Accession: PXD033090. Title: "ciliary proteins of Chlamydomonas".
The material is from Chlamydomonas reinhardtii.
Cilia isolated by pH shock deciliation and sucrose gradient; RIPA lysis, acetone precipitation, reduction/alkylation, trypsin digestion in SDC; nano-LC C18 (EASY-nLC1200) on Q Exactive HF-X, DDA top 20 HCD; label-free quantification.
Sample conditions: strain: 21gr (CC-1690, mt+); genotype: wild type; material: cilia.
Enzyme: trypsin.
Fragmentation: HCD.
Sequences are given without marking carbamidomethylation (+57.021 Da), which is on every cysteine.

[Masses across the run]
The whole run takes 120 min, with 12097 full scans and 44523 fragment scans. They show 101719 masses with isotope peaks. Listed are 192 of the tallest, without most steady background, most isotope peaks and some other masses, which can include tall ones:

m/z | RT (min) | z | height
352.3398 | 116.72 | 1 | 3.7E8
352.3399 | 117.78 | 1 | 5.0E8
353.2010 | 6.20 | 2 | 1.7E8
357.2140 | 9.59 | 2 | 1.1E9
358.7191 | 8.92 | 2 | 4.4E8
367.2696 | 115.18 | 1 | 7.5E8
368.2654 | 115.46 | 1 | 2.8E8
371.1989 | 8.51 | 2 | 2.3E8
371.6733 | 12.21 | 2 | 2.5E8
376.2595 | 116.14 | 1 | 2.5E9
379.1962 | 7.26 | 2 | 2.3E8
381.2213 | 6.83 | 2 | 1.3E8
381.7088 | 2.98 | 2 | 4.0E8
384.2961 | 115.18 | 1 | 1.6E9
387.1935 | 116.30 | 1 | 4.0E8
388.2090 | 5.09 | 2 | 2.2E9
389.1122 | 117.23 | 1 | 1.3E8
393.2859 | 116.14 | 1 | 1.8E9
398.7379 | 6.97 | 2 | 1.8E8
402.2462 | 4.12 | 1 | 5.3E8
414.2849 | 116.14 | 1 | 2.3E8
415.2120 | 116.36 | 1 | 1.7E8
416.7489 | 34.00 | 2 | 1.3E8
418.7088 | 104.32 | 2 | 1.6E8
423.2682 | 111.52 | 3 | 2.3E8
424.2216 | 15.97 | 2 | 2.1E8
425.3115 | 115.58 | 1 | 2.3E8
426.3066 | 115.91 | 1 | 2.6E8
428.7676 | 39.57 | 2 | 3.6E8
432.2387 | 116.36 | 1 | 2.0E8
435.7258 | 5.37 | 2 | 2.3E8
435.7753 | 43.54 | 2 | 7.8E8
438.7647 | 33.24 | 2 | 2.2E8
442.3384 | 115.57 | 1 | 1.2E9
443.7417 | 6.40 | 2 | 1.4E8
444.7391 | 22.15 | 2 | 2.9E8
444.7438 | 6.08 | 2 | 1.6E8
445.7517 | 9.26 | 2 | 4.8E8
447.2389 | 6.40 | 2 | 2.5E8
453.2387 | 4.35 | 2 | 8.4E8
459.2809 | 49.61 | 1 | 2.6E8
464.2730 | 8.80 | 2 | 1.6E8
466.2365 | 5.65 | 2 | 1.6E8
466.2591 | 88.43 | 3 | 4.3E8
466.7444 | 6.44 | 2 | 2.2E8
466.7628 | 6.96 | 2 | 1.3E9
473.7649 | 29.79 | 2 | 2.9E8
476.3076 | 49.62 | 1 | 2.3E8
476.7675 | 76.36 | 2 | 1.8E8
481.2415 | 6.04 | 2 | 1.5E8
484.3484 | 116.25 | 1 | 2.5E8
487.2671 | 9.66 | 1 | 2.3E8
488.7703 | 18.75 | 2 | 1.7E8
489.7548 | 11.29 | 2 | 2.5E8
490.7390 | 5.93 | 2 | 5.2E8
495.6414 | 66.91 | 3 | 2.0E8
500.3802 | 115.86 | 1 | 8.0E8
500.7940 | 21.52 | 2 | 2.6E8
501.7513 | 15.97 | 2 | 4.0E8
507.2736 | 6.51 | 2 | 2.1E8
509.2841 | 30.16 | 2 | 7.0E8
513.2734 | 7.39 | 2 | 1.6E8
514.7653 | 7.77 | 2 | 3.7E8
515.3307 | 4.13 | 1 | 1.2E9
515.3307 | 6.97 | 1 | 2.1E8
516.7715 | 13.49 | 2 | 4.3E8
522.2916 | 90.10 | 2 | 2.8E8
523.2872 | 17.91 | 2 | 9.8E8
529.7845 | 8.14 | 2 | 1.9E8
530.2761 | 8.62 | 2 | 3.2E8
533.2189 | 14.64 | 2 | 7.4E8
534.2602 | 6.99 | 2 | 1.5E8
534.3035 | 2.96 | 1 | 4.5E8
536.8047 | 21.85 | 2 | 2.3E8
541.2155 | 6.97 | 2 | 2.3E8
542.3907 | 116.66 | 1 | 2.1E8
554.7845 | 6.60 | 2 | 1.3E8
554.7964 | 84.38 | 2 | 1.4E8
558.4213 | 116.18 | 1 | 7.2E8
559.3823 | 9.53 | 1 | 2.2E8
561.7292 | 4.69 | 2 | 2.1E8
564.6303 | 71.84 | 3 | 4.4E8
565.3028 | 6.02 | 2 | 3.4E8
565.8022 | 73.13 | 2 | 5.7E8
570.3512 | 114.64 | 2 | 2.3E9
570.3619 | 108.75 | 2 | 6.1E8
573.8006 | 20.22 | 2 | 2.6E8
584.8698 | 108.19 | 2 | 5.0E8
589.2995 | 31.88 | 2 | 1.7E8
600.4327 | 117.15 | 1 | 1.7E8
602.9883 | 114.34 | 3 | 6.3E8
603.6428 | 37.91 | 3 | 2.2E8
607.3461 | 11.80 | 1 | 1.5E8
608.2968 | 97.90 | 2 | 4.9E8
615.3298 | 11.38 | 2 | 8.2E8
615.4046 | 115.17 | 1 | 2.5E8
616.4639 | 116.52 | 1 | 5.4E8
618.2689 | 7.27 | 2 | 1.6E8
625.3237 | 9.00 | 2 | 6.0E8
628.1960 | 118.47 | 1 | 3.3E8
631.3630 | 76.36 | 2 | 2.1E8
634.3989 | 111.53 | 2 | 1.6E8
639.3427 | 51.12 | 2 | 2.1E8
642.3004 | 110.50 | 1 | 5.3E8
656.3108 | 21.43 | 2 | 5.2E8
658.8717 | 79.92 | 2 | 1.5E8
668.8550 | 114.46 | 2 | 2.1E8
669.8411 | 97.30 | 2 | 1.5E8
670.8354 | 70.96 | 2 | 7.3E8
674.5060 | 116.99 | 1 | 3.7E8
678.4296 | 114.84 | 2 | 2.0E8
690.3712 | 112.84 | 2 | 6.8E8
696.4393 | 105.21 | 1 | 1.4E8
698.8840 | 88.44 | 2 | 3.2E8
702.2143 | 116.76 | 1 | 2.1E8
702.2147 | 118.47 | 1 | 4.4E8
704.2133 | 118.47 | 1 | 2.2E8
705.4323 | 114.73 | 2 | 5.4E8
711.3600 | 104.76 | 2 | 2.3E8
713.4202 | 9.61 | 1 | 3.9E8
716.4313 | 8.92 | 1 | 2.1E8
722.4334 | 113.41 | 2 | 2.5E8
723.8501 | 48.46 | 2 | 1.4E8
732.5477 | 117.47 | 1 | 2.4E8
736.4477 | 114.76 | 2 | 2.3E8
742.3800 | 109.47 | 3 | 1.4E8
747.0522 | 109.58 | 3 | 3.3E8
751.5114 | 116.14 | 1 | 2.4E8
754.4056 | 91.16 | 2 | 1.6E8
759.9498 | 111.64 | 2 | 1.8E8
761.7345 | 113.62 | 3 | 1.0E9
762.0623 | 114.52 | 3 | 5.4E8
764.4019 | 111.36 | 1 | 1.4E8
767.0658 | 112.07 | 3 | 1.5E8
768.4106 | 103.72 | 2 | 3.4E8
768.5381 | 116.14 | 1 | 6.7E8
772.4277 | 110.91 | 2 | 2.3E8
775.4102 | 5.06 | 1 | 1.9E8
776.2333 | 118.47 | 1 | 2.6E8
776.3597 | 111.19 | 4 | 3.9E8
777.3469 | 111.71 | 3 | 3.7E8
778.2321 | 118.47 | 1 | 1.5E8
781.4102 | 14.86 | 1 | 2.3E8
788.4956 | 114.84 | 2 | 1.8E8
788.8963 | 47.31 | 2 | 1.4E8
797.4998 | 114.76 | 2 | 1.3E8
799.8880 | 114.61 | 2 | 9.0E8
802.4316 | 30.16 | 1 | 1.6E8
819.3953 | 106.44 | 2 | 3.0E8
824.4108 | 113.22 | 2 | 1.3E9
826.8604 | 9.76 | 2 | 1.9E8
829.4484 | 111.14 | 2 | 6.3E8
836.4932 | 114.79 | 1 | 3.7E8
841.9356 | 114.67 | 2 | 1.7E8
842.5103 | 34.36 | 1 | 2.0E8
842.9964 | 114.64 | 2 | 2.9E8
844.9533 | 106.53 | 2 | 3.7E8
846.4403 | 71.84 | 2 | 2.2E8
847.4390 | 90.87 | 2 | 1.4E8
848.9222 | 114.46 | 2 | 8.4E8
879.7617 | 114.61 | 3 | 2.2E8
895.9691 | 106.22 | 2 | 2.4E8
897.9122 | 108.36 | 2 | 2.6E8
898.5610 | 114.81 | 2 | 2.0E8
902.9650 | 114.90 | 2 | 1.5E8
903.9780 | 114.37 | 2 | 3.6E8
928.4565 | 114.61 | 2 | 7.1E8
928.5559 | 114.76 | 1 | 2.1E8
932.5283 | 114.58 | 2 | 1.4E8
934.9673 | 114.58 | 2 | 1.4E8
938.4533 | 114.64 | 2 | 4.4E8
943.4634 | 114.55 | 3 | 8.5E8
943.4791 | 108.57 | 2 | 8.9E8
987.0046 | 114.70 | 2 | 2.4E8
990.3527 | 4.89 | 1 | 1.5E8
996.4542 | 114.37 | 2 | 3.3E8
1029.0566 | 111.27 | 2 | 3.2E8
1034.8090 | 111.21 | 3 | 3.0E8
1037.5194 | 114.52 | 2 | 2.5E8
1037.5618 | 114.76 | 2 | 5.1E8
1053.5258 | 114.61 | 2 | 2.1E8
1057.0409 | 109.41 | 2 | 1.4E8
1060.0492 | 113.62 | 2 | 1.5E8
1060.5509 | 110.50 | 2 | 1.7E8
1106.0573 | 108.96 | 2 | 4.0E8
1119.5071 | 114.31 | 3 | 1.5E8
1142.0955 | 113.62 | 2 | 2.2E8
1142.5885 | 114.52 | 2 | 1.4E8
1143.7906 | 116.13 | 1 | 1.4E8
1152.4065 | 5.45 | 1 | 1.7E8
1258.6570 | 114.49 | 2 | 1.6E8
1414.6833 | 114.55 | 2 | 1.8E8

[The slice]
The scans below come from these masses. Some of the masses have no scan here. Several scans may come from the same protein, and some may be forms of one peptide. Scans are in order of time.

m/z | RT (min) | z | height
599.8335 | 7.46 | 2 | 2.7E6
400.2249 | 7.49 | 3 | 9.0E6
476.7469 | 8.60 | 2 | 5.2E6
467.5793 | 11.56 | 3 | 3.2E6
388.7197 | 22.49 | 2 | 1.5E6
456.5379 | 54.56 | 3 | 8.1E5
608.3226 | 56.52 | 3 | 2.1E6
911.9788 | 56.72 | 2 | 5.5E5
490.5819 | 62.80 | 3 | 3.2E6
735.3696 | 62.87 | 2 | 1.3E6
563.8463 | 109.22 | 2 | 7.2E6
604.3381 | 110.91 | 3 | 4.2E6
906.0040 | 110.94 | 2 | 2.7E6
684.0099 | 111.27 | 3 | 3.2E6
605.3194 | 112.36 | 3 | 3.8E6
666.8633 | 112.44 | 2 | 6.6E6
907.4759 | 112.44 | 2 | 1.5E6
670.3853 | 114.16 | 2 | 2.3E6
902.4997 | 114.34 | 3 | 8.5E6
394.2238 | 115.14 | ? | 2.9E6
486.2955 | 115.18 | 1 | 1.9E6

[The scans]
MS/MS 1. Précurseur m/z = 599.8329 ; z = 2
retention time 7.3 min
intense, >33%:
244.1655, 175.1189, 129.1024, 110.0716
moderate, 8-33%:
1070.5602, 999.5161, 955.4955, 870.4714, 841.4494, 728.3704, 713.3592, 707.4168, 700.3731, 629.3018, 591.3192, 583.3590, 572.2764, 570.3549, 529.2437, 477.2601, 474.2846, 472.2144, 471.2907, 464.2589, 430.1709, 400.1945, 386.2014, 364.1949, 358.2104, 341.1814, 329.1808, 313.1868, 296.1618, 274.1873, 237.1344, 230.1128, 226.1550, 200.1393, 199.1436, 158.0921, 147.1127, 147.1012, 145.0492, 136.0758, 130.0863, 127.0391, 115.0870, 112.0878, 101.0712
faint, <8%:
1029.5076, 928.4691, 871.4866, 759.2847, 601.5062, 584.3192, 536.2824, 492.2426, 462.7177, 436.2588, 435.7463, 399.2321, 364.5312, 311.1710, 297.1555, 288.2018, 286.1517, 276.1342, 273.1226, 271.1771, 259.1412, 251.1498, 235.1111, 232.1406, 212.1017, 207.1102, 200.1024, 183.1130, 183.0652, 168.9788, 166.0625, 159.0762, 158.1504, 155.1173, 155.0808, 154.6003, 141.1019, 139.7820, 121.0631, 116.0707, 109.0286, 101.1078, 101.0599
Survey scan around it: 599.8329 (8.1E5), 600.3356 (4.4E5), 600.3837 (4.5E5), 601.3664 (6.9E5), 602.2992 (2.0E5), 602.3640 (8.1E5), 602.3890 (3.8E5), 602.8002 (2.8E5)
Peaks accounted for:
147.1127: y1+
244.1655: y2+
358.2104: y3+
471.2907: y4+
570.3549: y5+
707.4168: y6+
870.4714: y7+
435.7463: y7++
999.5161: y8+
1070.5602: y9+
200.1393: b2+
329.1808: b3+
492.2426: b4+
629.3018: b5+
728.3704: b6+
841.4494: b7+
955.4955: b8+
129.1024: y1-H2O+
130.0863: y1-NH3+
226.1550: y2-H2O+
341.1814: y3-NH3+
183.1130: b2-NH3+
311.1710: b3-H2O+
101.1078: a1+
700.3731: a6+
591.3192: prec-NH3++
400.1945: internal YHV
430.1709: internal EYH
464.2589: internal HVIN
110.0716: immonium H
136.0758: immonium Y
Rank 1: KAEYHVINPK
Confidence: 0.99
Could also be: none

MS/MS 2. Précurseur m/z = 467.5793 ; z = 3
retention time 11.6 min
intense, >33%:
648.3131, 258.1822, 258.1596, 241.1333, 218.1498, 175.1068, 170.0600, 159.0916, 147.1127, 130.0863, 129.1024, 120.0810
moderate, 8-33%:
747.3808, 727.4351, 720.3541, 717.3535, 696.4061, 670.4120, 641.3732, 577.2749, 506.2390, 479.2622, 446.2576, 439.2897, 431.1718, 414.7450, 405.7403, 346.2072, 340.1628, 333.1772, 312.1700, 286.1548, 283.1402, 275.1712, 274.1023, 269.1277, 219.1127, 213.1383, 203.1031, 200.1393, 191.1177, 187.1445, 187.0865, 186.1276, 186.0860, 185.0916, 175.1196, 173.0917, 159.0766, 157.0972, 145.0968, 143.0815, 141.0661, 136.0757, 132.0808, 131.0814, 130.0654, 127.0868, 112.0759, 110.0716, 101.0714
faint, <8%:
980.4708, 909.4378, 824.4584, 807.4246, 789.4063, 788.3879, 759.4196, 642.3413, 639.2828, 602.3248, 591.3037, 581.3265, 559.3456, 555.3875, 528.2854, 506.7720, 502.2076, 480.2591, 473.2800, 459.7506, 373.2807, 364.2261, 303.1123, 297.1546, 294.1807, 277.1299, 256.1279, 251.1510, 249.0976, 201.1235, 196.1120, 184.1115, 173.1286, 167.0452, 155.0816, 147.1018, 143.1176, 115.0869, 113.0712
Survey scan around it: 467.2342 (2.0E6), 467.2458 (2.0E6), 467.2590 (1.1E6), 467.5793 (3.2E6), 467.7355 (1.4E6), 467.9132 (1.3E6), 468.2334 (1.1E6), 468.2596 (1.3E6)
Peaks accounted for:
147.1127: y1+
218.1498: y2+
333.1772: y3+
446.2576: y4+
559.3456: y5+
696.4061: y6+
824.4584: y7+
506.7720: y9++
203.1031: b2+
129.1024: y1-H2O+
130.0863: y1-NH3+
200.1393: y2-H2O+
201.1235: y2-NH3+
807.4246: y7-NH3+
185.0916: b2-H2O+
256.1279: b3-H2O+
175.1068: a2+
479.2622: internal HLID
480.2591: internal TQHL
101.0714: immonium Q
110.0716: immonium H
Rank 1: TTANSTQHLIDAK selected as M+1
Confidence: 0.99
Could also be: none

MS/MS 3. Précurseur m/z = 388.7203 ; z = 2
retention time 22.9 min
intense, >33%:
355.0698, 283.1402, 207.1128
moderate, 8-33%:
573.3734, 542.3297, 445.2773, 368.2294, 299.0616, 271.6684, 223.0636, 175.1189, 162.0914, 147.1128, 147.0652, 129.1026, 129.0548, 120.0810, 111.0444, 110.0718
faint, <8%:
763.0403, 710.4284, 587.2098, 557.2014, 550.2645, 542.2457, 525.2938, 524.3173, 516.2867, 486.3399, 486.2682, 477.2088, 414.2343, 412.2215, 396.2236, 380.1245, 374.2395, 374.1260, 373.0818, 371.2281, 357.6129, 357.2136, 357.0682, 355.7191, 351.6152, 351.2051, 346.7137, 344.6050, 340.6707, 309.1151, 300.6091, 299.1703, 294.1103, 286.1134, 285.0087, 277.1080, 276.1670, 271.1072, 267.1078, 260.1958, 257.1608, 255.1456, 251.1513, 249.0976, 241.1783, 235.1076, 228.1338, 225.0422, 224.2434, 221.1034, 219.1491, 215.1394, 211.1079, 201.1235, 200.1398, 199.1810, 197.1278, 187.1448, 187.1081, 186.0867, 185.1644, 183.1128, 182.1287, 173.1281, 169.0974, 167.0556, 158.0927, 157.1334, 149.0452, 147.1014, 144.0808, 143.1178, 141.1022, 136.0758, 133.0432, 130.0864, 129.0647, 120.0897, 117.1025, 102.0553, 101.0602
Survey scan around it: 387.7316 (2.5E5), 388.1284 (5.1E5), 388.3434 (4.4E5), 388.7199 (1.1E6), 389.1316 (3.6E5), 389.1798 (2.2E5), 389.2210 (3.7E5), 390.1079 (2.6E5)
Peaks accounted for:
147.1128: y1+
260.1958: y2+
374.2395: y3+
445.2773: y4+
542.3297: y5+
271.6684: y5++
235.1076: b2+
129.1026: y1-H2O+
130.0864: y1-NH3+
357.2136: y3-NH3+
207.1128: a2+
283.1402: internal PAN
299.1703: internal ANI
396.2236: internal PANI
120.0810: immonium F
Rank 1: SFPANIK
Confidence: 0.85
Could also be: none of these [0.15]

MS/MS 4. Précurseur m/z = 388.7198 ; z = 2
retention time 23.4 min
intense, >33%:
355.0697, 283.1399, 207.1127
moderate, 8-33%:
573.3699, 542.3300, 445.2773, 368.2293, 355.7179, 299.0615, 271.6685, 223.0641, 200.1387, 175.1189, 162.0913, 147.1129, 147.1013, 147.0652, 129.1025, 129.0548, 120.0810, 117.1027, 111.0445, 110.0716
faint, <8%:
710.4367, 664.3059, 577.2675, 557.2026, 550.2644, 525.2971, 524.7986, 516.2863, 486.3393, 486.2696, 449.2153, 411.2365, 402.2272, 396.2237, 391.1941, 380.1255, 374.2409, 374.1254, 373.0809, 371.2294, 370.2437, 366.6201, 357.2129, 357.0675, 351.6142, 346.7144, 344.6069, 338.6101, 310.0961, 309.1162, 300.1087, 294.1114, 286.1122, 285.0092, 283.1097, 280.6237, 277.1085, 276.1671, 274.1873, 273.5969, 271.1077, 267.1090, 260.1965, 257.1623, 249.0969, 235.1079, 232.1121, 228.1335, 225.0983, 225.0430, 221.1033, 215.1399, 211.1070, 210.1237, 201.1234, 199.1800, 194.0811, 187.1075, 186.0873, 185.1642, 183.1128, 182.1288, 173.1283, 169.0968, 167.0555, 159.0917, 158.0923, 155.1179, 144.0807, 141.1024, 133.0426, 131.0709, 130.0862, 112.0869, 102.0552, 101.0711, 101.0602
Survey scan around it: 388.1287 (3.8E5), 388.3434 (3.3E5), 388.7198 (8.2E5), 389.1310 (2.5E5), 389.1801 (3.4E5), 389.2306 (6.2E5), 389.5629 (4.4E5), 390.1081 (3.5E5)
The same precursor as scan 3. Shared peaks include scan 3's b2+, y1+, y2+, y3+, y4+, y5+ and y5++.
Peaks accounted for:
147.1129: y1+
260.1965: y2+
374.2409: y3+
445.2773: y4+
542.3300: y5+
271.6685: y5++
235.1079: b2+
129.1025: y1-H2O+
130.0862: y1-NH3+
357.2129: y3-NH3+
207.1127: a2+
283.1399: internal PAN
396.2237: internal PANI
120.0810: immonium F
Rank 1: SFPANIK
Confidence: 0.75
Could also be: none of these [0.25]

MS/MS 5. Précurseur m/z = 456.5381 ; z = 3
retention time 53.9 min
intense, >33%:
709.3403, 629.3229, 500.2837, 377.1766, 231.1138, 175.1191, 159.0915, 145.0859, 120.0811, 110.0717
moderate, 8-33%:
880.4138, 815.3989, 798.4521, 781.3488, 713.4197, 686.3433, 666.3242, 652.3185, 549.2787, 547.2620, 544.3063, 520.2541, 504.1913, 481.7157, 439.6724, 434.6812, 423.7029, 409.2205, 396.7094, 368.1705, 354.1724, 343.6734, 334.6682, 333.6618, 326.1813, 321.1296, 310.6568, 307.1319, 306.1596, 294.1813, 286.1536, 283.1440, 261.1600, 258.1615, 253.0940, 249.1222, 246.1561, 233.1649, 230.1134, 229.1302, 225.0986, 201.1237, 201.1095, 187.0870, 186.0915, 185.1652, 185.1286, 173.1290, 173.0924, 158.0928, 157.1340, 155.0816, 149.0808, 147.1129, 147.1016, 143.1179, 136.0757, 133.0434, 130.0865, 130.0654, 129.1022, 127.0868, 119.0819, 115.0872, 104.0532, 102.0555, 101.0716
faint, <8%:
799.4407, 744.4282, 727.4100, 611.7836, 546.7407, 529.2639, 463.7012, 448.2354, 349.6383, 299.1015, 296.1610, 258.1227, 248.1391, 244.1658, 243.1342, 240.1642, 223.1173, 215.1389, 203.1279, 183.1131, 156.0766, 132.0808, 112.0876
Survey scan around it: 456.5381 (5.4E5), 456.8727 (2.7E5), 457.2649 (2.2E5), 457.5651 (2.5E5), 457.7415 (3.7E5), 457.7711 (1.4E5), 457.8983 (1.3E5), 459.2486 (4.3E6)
Peaks accounted for:
175.1191: y1+
246.1561: y2+
409.2205: y3+
652.3185: y5+
709.3403: y6+
423.7029: y7++
546.7407: y9++
158.0928: y1-NH3+
229.1302: y2-NH3+
258.1227: b2-H2O+
504.1913: b4-H2O+
321.1296: b5-H2O++
349.6383: b6-H2O++
101.0716: a1+
248.1391: a2+
104.0532: immonium M
110.0717: immonium H
112.0876: immonium R-NH3
120.0811: immonium F
136.0757: immonium Y
159.0915: immonium W
Rank 1: QFMDHGGWYAR
Confidence: 0.99
Could also be: none

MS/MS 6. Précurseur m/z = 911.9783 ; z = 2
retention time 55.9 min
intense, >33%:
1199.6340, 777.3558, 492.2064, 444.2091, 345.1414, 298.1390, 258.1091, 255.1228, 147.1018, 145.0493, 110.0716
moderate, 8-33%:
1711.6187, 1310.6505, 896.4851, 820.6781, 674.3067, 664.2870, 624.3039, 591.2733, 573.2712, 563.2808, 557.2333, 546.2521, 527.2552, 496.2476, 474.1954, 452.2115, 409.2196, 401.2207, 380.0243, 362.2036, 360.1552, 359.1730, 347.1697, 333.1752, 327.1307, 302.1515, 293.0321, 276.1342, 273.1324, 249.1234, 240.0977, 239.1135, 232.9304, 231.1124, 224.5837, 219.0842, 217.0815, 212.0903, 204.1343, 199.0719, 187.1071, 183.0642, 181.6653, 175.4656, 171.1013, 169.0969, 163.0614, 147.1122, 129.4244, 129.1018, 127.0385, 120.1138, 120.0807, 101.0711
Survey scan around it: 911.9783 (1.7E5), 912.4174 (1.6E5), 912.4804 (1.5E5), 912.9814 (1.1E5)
Peaks accounted for:
147.1122: y1+
204.1343: y2+
362.2036: y4+
777.3558: y8+
1199.6340: y12+
409.2196: b4+
496.2476: b5+
624.3039: b6+
129.1018: y1-H2O+
187.1071: y2-NH3+
101.0711: immonium Q
110.0716: immonium H
Rank 1: GITHSQPVLICGPTGTGK
Confidence: 0.90
Could also be: none

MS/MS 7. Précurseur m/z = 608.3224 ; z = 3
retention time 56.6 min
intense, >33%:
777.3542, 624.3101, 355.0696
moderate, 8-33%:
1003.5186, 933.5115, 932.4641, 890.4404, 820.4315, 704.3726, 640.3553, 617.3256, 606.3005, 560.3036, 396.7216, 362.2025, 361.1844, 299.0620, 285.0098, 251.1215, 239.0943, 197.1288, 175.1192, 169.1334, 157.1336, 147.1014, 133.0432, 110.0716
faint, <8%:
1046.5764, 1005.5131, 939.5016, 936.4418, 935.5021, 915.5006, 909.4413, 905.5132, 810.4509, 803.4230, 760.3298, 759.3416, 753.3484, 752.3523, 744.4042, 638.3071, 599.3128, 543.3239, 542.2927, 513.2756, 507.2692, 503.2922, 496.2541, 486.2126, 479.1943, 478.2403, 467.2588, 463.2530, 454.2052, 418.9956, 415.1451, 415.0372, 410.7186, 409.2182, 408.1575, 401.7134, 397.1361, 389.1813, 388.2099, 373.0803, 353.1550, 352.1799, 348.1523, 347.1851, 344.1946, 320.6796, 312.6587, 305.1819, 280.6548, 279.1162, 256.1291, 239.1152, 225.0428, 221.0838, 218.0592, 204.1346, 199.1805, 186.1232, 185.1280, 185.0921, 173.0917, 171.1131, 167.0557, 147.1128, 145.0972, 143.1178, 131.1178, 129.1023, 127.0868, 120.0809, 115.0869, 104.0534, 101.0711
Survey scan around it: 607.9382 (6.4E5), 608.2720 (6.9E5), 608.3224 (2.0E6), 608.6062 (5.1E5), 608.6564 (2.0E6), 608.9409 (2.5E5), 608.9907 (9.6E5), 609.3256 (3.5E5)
Same neutral mass as scan 6, at another charge. Recurring here: scan 6's b4+, b5+, b6+, y1+, y2+, y4+ and y8+.
Peaks accounted for:
147.1128: y1+
204.1346: y2+
305.1819: y3+
362.2025: y4+
463.2530: y5+
560.3036: y6+
280.6548: y6++
617.3256: y7+
777.3542: y8+
389.1813: y8++
890.4404: y9+
1003.5186: y10+
171.1131: b2+
409.2182: b4+
496.2541: b5+
624.3101: b6+
312.6587: b6++
361.1844: b7++
820.4315: b8+
410.7186: b8++
933.5115: b9+
467.2588: b9++
129.1023: y1-H2O+
186.1232: y2-H2O+
344.1946: y4-H2O+
173.0917: y4-NH3++
542.2927: y6-H2O+
599.3128: y7-H2O+
759.3416: y8-H2O+
760.3298: y8-NH3+
478.2403: b5-H2O+
606.3005: b6-H2O+
352.1799: b7-H2O++
401.7134: b8-H2O++
915.5006: b9-H2O+
143.1178: a2+
256.1291: internal GPT
353.1550: internal HSQ
454.2052: internal THSQ
101.0711: immonium Q
110.0716: immonium H
133.0432: immonium C(cam)
Rank 1: GITHSQPVLICGPTGTGK
Confidence: 0.99
Could also be: none

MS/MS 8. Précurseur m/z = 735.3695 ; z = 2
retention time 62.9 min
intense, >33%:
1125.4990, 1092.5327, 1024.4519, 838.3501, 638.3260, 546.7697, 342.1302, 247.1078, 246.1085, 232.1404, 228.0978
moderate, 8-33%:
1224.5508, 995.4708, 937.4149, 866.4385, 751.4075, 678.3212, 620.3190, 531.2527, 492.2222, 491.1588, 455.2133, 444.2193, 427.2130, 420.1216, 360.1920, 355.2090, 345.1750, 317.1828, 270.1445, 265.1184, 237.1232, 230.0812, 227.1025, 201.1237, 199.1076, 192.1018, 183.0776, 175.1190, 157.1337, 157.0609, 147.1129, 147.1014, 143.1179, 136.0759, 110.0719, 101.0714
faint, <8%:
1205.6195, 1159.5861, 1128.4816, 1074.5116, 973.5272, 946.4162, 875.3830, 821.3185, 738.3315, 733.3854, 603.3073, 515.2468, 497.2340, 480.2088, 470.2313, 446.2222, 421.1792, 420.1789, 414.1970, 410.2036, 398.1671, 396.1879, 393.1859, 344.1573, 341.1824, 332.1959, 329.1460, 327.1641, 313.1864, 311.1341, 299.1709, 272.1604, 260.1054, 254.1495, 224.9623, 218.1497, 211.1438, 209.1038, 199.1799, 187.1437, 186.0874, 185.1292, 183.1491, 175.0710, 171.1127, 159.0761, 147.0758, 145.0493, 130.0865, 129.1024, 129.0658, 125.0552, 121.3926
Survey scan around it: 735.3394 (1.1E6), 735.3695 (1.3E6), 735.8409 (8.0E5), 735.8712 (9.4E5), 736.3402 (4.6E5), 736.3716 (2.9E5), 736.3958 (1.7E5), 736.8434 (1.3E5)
Peaks accounted for:
147.1129: y1+
218.1497: y2+
355.2090: y3+
470.2313: y4+
638.3260: y6+
751.4075: y7+
866.4385: y8+
995.4708: y9+
1092.5327: y10+
546.7697: y10++
1205.6195: y11+
603.3073: y11++
265.1184: b2+
129.1024: y1-H2O+
130.0865: y1-NH3+
201.1237: y2-NH3+
620.3190: y6-H2O+
1074.5116: y10-H2O+
247.1078: b2-H2O+
360.1920: b3-H2O+
237.1232: a2+
342.1302: internal PED
455.2133: internal LPED
492.2222: internal PADHA
110.0719: immonium H
136.0759: immonium Y
Rank 1: YTLPEDIPADHAK
Confidence: 0.99
Could also be: none

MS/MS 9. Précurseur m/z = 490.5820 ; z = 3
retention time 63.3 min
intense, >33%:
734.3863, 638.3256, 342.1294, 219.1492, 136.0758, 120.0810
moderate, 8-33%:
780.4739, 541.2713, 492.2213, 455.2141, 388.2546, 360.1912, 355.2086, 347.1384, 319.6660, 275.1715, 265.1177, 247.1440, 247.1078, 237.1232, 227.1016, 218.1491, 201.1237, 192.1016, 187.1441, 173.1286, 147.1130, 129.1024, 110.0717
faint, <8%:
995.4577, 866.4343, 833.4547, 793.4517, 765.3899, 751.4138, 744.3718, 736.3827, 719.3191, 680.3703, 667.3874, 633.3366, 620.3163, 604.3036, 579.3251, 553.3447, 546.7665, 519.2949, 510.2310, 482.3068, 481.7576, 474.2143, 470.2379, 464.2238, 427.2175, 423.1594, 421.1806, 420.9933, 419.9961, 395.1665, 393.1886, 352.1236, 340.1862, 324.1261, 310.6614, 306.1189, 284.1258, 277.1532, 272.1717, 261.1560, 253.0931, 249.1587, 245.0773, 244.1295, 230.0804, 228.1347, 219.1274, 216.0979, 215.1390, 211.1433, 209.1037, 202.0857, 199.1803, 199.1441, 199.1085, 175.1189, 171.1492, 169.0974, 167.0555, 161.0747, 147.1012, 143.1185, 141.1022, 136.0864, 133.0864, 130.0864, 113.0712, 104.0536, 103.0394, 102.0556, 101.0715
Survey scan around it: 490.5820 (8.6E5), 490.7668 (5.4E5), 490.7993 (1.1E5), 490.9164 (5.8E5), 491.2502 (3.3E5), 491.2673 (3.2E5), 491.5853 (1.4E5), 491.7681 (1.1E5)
The same neutral mass as scan 8, in a different charge state and at about the same time. The peaks in common include scan 8's y1+, y2+, y3+, y4+, y6+, y7+, y8+ and y10++.
Peaks accounted for:
147.1130: y1+
218.1491: y2+
355.2086: y3+
470.2379: y4+
541.2713: y5+
638.3256: y6+
319.6660: y6++
751.4138: y7+
866.4343: y8+
546.7665: y10++
265.1177: b2+
604.3036: b5+
719.3191: b6+
129.1024: y1-H2O+
130.0864: y1-NH3+
201.1237: y2-NH3+
620.3163: y6-H2O+
310.6614: y6-H2O++
734.3863: y7-NH3+
247.1078: b2-H2O+
360.1912: b3-H2O+
237.1232: a2+
284.1258: internal PAD
340.1862: internal LPE
342.1294: internal PED
395.1665: internal ADHA
421.1806: internal PADH
455.2141: internal LPED
492.2213: internal PADHA
102.0556: immonium E
110.0717: immonium H
136.0758: immonium Y
Rank 1: YTLPEDIPADHAK
Confidence: 0.99
Could also be: none

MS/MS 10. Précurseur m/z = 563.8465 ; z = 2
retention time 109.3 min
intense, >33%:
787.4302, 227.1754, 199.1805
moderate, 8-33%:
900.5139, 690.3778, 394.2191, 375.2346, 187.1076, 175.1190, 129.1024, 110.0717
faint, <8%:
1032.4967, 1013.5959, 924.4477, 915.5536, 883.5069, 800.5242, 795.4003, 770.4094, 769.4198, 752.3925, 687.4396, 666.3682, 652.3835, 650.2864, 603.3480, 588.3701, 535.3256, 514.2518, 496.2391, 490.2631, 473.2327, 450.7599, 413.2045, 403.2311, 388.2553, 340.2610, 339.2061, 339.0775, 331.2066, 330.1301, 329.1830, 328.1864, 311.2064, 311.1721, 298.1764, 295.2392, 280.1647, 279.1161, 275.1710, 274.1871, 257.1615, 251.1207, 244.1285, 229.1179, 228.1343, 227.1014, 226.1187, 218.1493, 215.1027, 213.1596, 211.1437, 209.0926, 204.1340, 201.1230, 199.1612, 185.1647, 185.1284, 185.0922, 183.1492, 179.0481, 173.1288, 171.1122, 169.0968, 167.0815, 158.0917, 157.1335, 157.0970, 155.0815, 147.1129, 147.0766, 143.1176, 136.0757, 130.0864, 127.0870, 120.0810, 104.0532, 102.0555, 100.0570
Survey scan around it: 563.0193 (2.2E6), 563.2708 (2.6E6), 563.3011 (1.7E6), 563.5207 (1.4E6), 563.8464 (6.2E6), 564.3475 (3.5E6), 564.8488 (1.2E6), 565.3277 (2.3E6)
Peaks accounted for:
175.1190: y1+
274.1871: y2+
375.2346: y3+
490.2631: y4+
603.3480: y5+
690.3778: y6+
787.4302: y7+
394.2191: y7++
900.5139: y8+
450.7599: y8++
1013.5959: y9+
227.1754: b2+
340.2610: b3+
158.0917: y1-NH3+
257.1615: y2-NH3+
473.2327: y4-NH3+
769.4198: y7-H2O+
770.4094: y7-NH3+
199.1805: a2+
157.0970: internal PS-CO
167.0815: internal PS-H2O
173.1288: internal SI-CO
183.1492: internal IP-CO
185.0922: internal PS
201.1230: internal SI
211.1437: internal IP
229.1179: internal ID
280.1647: internal IPS-H2O
298.1764: internal IPS
413.2045: internal PSID
514.2518: internal PSIDT
Rank 1: IIIPSIDTVR
Confidence: 0.99
Could also be: none

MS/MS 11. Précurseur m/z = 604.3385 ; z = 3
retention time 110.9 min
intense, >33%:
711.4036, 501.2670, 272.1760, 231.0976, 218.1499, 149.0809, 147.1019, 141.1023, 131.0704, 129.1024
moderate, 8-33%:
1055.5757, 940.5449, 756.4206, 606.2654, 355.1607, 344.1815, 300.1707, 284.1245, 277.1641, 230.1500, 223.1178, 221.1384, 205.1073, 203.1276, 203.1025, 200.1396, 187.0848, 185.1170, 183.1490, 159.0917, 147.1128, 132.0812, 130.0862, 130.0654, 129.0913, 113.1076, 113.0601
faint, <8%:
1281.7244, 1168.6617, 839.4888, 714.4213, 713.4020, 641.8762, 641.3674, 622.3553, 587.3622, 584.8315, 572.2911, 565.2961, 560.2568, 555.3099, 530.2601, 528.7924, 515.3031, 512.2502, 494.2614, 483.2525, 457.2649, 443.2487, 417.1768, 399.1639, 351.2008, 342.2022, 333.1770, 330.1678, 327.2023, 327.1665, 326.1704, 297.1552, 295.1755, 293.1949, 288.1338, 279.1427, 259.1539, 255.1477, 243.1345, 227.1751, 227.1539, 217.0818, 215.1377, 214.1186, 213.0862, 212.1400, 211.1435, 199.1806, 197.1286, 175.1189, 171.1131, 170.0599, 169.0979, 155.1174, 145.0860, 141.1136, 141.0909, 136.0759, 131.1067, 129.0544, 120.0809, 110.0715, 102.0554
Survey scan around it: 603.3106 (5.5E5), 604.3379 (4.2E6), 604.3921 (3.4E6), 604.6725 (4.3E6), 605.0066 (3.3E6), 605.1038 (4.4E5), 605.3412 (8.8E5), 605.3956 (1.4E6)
Peaks accounted for:
147.1128: y1+
218.1499: y2+
333.1770: y3+
501.2670: y5+
711.4036: y7+
940.5449: y9+
1055.5757: y10+
1168.6617: y11+
584.8315: y11++
300.1707: b2+
530.2601: b4+
129.1024: y1-H2O+
130.0862: y1-NH3+
200.1396: y2-H2O+
483.2525: y5-H2O+
512.2502: b4-H2O+
272.1760: a2+
284.1245: internal PAD
326.1704: internal TEL-H2O
327.2023: internal TKP
330.1678: internal IDT
342.2022: internal LID
344.1815: internal TEL
355.1607: internal PADA
399.1639: internal WTE-H2O
417.1768: internal WTE
443.2487: internal LIDT
457.2649: internal TELI
494.2614: internal PIPAD
565.2961: internal PIPADA
102.0554: immonium E
159.0917: immonium W
Rank 1: LWTELIDTKPIPADAK
Confidence: 0.99
Could also be: none

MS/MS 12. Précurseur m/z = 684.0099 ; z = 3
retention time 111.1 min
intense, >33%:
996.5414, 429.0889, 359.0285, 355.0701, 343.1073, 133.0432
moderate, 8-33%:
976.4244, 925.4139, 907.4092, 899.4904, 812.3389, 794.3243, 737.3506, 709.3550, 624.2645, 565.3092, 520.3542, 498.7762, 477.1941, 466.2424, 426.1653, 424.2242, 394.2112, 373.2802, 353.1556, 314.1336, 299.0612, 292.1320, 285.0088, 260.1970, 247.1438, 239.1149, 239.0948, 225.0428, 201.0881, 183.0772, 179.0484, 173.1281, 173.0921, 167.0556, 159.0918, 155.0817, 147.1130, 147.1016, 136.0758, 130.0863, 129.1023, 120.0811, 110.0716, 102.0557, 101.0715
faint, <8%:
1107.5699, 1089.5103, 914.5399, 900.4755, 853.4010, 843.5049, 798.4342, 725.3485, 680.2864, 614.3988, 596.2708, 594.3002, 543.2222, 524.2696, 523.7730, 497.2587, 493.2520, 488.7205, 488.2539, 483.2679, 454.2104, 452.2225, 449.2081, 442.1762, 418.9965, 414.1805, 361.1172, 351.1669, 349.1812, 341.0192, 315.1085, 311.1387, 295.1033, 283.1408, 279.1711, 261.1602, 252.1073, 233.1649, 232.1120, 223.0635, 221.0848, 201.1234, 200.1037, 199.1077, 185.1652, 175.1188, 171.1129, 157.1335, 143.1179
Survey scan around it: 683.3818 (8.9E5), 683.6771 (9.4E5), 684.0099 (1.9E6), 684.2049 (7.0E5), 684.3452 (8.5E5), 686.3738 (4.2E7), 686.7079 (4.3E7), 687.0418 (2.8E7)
Peaks accounted for:
147.1130: y1+
260.1970: y2+
373.2802: y3+
520.3542: y4+
798.4342: y6+
899.4904: y7+
996.5414: y8+
498.7762: y8++
201.0881: b2+
361.1172: b3+
812.3389: b7+
925.4139: b8+
129.1023: y1-H2O+
130.0863: y1-NH3+
1107.5699: y9-NH3+
183.0772: b2-H2O+
343.1073: b3-H2O+
442.1762: b4-H2O+
543.2222: b5-H2O+
680.2864: b6-H2O+
794.3243: b7-H2O+
907.4092: b8-H2O+
454.2104: b8-H2O++
102.0557: a1+
173.0921: a2+
314.1336: internal PTD
353.1556: internal THN
424.2242: internal YFL
426.1653: internal DYF
452.2225: internal VTHN
466.2424: internal THNL
493.2520: internal HNLQ
624.2645: internal PTDYF
737.3506: internal PTDYFL
101.0715: immonium Q
110.0716: immonium H
120.0811: immonium F
133.0432: immonium C(cam)
136.0758: immonium Y
Rank 1: EACVTHNLQPTDYFLLK selected as M+1
Confidence: 0.99
Could also be: none

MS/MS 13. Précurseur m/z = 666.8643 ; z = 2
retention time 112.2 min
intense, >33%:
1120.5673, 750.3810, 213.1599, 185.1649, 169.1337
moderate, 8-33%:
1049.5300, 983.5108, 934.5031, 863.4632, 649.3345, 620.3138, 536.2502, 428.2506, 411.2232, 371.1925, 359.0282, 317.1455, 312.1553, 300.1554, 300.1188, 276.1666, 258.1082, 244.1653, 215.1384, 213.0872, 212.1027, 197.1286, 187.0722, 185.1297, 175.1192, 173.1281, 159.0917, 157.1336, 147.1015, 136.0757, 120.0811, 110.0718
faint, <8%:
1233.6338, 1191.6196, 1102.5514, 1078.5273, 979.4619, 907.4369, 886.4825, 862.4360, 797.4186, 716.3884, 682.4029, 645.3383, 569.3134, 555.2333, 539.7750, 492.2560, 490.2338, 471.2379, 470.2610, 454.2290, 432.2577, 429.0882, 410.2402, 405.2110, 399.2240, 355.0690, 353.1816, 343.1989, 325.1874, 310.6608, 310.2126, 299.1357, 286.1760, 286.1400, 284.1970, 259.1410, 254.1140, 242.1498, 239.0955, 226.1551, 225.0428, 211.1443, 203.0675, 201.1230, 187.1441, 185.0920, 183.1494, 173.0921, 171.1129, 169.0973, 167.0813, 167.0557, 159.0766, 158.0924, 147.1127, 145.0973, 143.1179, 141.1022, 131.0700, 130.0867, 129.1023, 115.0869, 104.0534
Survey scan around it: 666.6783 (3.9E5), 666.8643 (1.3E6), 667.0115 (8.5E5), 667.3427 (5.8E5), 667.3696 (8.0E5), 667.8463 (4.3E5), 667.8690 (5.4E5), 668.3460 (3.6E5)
Peaks accounted for:
175.1192: y1+
276.1666: y2+
405.2110: y3+
536.2502: y4+
649.3345: y5+
750.3810: y6+
863.4632: y7+
934.5031: y8+
1049.5300: y9+
1120.5673: y10+
213.1599: b2+
284.1970: b3+
399.2240: b4+
470.2610: b5+
158.0924: y1-NH3+
259.1410: y2-NH3+
1102.5514: y10-H2O+
185.1649: a2+
258.1082: internal ADA
286.1760: internal ALT
300.1554: internal LAD
371.1925: internal LADA
104.0534: immonium M
Rank 1: VLADALTIMETR
Confidence: 0.99
Could also be: none

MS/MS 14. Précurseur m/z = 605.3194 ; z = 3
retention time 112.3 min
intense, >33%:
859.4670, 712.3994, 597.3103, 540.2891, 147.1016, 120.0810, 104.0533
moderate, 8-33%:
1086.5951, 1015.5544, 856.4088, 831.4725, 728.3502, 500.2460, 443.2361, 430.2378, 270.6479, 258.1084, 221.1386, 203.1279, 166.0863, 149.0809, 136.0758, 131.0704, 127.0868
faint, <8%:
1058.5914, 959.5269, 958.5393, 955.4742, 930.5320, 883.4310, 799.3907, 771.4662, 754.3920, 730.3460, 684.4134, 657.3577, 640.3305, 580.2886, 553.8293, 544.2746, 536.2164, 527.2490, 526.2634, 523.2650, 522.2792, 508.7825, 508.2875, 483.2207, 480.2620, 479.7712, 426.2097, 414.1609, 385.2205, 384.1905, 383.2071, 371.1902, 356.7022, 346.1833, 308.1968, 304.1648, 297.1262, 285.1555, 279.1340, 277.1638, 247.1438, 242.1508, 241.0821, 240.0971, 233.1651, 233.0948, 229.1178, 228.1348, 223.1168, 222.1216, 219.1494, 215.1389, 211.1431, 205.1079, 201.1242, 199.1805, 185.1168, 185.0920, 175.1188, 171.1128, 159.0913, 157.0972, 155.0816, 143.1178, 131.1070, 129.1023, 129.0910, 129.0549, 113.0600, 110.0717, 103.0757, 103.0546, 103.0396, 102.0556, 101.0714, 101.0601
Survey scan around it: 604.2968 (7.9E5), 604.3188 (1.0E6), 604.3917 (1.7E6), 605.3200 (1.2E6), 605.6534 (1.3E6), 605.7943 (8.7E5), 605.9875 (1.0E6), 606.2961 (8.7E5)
Peaks accounted for:
175.1188: y1+
346.1833: y4+
443.2361: y5+
222.1216: y5++
540.2891: y6+
270.6479: y6++
597.3103: y7+
728.3502: y8+
799.3907: y9+
856.4088: y10+
955.4742: y11+
385.2205: b3+
500.2460: b4+
712.3994: b6+
356.7022: b6++
859.4670: b7+
430.2378: b7++
958.5393: b8+
479.7712: b8++
1015.5544: b9+
508.2875: b9++
1086.5951: b10+
426.2097: y5-NH3+
523.2650: y6-NH3+
580.2886: y7-NH3+
127.0868: b2-NH3++
483.2207: b4-NH3+
754.3920: b15-H2O++
831.4725: a7+
129.1023: internal VG-CO
155.0816: internal GP
157.0972: internal VG
201.1242: internal LD-CO
219.1494: internal FV-CO
228.1348: internal VGA
229.1178: internal LD
247.1438: internal FV
304.1648: internal FVG
104.0533: immonium M
120.0810: immonium F
Rank 1: RLDDVLFVGAMGPPGGGR
Confidence: 0.99
Could also be: none

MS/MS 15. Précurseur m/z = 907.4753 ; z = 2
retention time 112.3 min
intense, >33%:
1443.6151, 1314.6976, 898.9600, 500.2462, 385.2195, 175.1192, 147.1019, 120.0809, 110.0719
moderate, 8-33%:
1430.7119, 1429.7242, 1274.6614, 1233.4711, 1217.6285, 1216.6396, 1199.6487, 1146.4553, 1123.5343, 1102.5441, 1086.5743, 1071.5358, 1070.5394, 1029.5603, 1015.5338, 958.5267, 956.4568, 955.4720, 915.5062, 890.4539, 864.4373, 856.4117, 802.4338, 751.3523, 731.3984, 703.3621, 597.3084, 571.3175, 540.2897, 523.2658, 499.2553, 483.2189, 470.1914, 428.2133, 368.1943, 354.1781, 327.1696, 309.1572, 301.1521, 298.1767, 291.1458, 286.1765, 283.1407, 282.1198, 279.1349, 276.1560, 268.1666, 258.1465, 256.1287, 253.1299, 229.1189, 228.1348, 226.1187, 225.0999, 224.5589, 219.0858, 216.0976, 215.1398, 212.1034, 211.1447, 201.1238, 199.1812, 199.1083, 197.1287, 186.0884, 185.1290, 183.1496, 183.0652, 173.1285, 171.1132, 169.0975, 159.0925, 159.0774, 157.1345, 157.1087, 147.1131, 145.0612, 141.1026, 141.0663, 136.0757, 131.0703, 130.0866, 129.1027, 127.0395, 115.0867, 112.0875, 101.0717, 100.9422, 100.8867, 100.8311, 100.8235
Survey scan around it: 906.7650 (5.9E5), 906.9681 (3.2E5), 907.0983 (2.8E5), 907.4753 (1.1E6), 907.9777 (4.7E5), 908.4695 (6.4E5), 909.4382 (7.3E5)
The same neutral mass as scan 14, in a different charge state and at about the same time. Shared peaks include scan 14's b3+, b4+, b8+, y1+, y6+, y7+, y10+ and y11+.
Peaks accounted for:
175.1192: y1+
540.2897: y6+
597.3084: y7+
856.4117: y10+
955.4720: y11+
1102.5441: y12+
1314.6976: y14+
1429.7242: y15+
385.2195: b3+
500.2462: b4+
958.5267: b8+
1217.6285: b11+
1274.6614: b12+
157.1087: y1-H2O+
523.2658: y6-NH3+
368.1943: b3-NH3+
483.2189: b4-NH3+
898.9600: prec-NH3++
212.1034: internal PGG
228.1348: internal VGA
309.1572: internal GPPG
112.0875: immonium R-NH3
120.0809: immonium F
Rank 1: RLDDVLFVGAMGPPGGGR
Confidence: 0.99
Could also be: none

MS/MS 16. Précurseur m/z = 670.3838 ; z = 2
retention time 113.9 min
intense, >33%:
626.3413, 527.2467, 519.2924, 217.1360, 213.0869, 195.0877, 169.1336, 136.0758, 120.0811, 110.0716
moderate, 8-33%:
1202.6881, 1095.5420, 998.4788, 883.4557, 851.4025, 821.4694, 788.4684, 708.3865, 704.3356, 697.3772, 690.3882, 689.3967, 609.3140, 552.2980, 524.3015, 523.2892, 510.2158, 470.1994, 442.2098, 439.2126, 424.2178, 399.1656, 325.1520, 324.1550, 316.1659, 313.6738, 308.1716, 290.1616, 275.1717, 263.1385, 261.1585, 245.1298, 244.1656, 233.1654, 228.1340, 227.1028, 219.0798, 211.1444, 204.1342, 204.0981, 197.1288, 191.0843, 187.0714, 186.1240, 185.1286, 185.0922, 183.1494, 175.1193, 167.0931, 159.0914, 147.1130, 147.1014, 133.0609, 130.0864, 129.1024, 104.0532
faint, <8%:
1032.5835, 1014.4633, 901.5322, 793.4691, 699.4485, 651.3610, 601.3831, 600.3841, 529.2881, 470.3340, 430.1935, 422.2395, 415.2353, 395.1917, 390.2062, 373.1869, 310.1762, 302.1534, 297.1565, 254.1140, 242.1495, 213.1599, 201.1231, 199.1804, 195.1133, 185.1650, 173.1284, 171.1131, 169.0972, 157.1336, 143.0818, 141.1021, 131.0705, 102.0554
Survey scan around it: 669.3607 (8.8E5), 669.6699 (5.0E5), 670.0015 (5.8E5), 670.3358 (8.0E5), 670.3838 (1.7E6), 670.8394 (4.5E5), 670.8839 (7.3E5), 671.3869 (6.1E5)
Peaks accounted for:
147.1130: y1+
204.1342: y2+
275.1717: y3+
422.2395: y4+
519.2924: y5+
689.3967: y7+
788.4684: y8+
1032.5835: y10+
1202.6881: y12+
195.0877: b2+
308.1716: b3+
439.2126: b4+
552.2980: b5+
651.3610: b6+
708.3865: b7+
821.4694: b8+
129.1024: y1-H2O+
130.0864: y1-NH3+
186.1240: y2-H2O+
290.1616: b3-H2O+
167.0931: a2+
524.3015: a5+
302.1534: internal GLM
316.1659: internal PFA
373.1869: internal PFAG
415.2353: internal GLMI
104.0532: immonium M
110.0716: immonium H
120.0811: immonium F
Rank 1: HGLMIVGLPFAGK
Confidence: 0.99
Could also be: none

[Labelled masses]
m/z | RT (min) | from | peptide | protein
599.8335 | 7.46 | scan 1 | KAEYHVINPK | AAA+ ATPase domain-containing protein (A0A2K3E2P7)
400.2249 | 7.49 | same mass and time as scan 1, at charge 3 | KAEYHVINPK | AAA+ ATPase domain-containing protein (A0A2K3E2P7)
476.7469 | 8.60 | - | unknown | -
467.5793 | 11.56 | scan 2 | TTANSTQHLIDAK selected as M+1 | AAA+ ATPase domain-containing protein (A0A2K3E2P7)
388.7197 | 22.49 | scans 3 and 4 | SFPANIK | AAA+ ATPase domain-containing protein (A0A2K3E2P7)
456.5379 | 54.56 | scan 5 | QFMDHGGWYAR | AAA+ ATPase domain-containing protein (A0A2K3E2P7)
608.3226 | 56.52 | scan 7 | GITHSQPVLICGPTGTGK | AAA+ ATPase domain-containing protein (A0A2K3E2P7)
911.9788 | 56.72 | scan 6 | GITHSQPVLICGPTGTGK | AAA+ ATPase domain-containing protein (A0A2K3E2P7)
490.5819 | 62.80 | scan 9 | YTLPEDIPADHAK | AAA+ ATPase domain-containing protein (A0A2K3E2P7)
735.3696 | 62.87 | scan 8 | YTLPEDIPADHAK | AAA+ ATPase domain-containing protein (A0A2K3E2P7)
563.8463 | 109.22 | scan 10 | IIIPSIDTVR | AAA+ ATPase domain-containing protein (A0A2K3E2P7)
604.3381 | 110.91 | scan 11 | LWTELIDTKPIPADAK | AAA+ ATPase domain-containing protein (A0A2K3E2P7)
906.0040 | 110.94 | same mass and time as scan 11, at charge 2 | LWTELIDTKPIPADAK | AAA+ ATPase domain-containing protein (A0A2K3E2P7)
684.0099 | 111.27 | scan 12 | EACVTHNLQPTDYFLLK selected as M+1 | AAA+ ATPase domain-containing protein (A0A2K3E2P7)
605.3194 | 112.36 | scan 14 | RLDDVLFVGAMGPPGGGR | AAA+ ATPase domain-containing protein (A0A2K3E2P7)
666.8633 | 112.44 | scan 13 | VLADALTIMETR | AAA+ ATPase domain-containing protein (A0A2K3E2P7)
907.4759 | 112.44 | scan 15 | RLDDVLFVGAMGPPGGGR | AAA+ ATPase domain-containing protein (A0A2K3E2P7)
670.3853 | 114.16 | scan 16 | HGLMIVGLPFAGK | AAA+ ATPase domain-containing protein (A0A2K3E2P7)
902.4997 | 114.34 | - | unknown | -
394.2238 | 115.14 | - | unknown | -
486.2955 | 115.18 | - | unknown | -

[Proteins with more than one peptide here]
- Scans 1, 2, 3, 5, 6, 7, 8, 9, 10, 11, 12, 13, 14, 15 and 16: 12 peptides of AAA+ ATPase domain-containing protein (CHLRE_02g107050v5, A0A2K3E2P7). These scans cover residues 1686-1702, 1714-1726, 1732-1743, 1750-1759, 2003-2015, 2053-2068, 2072-2081, 2089-2106, 2134-2146, 2189-2199, 2205-2222 and 2262-2268 of its 4185 residues. Scan 4 may belong here too.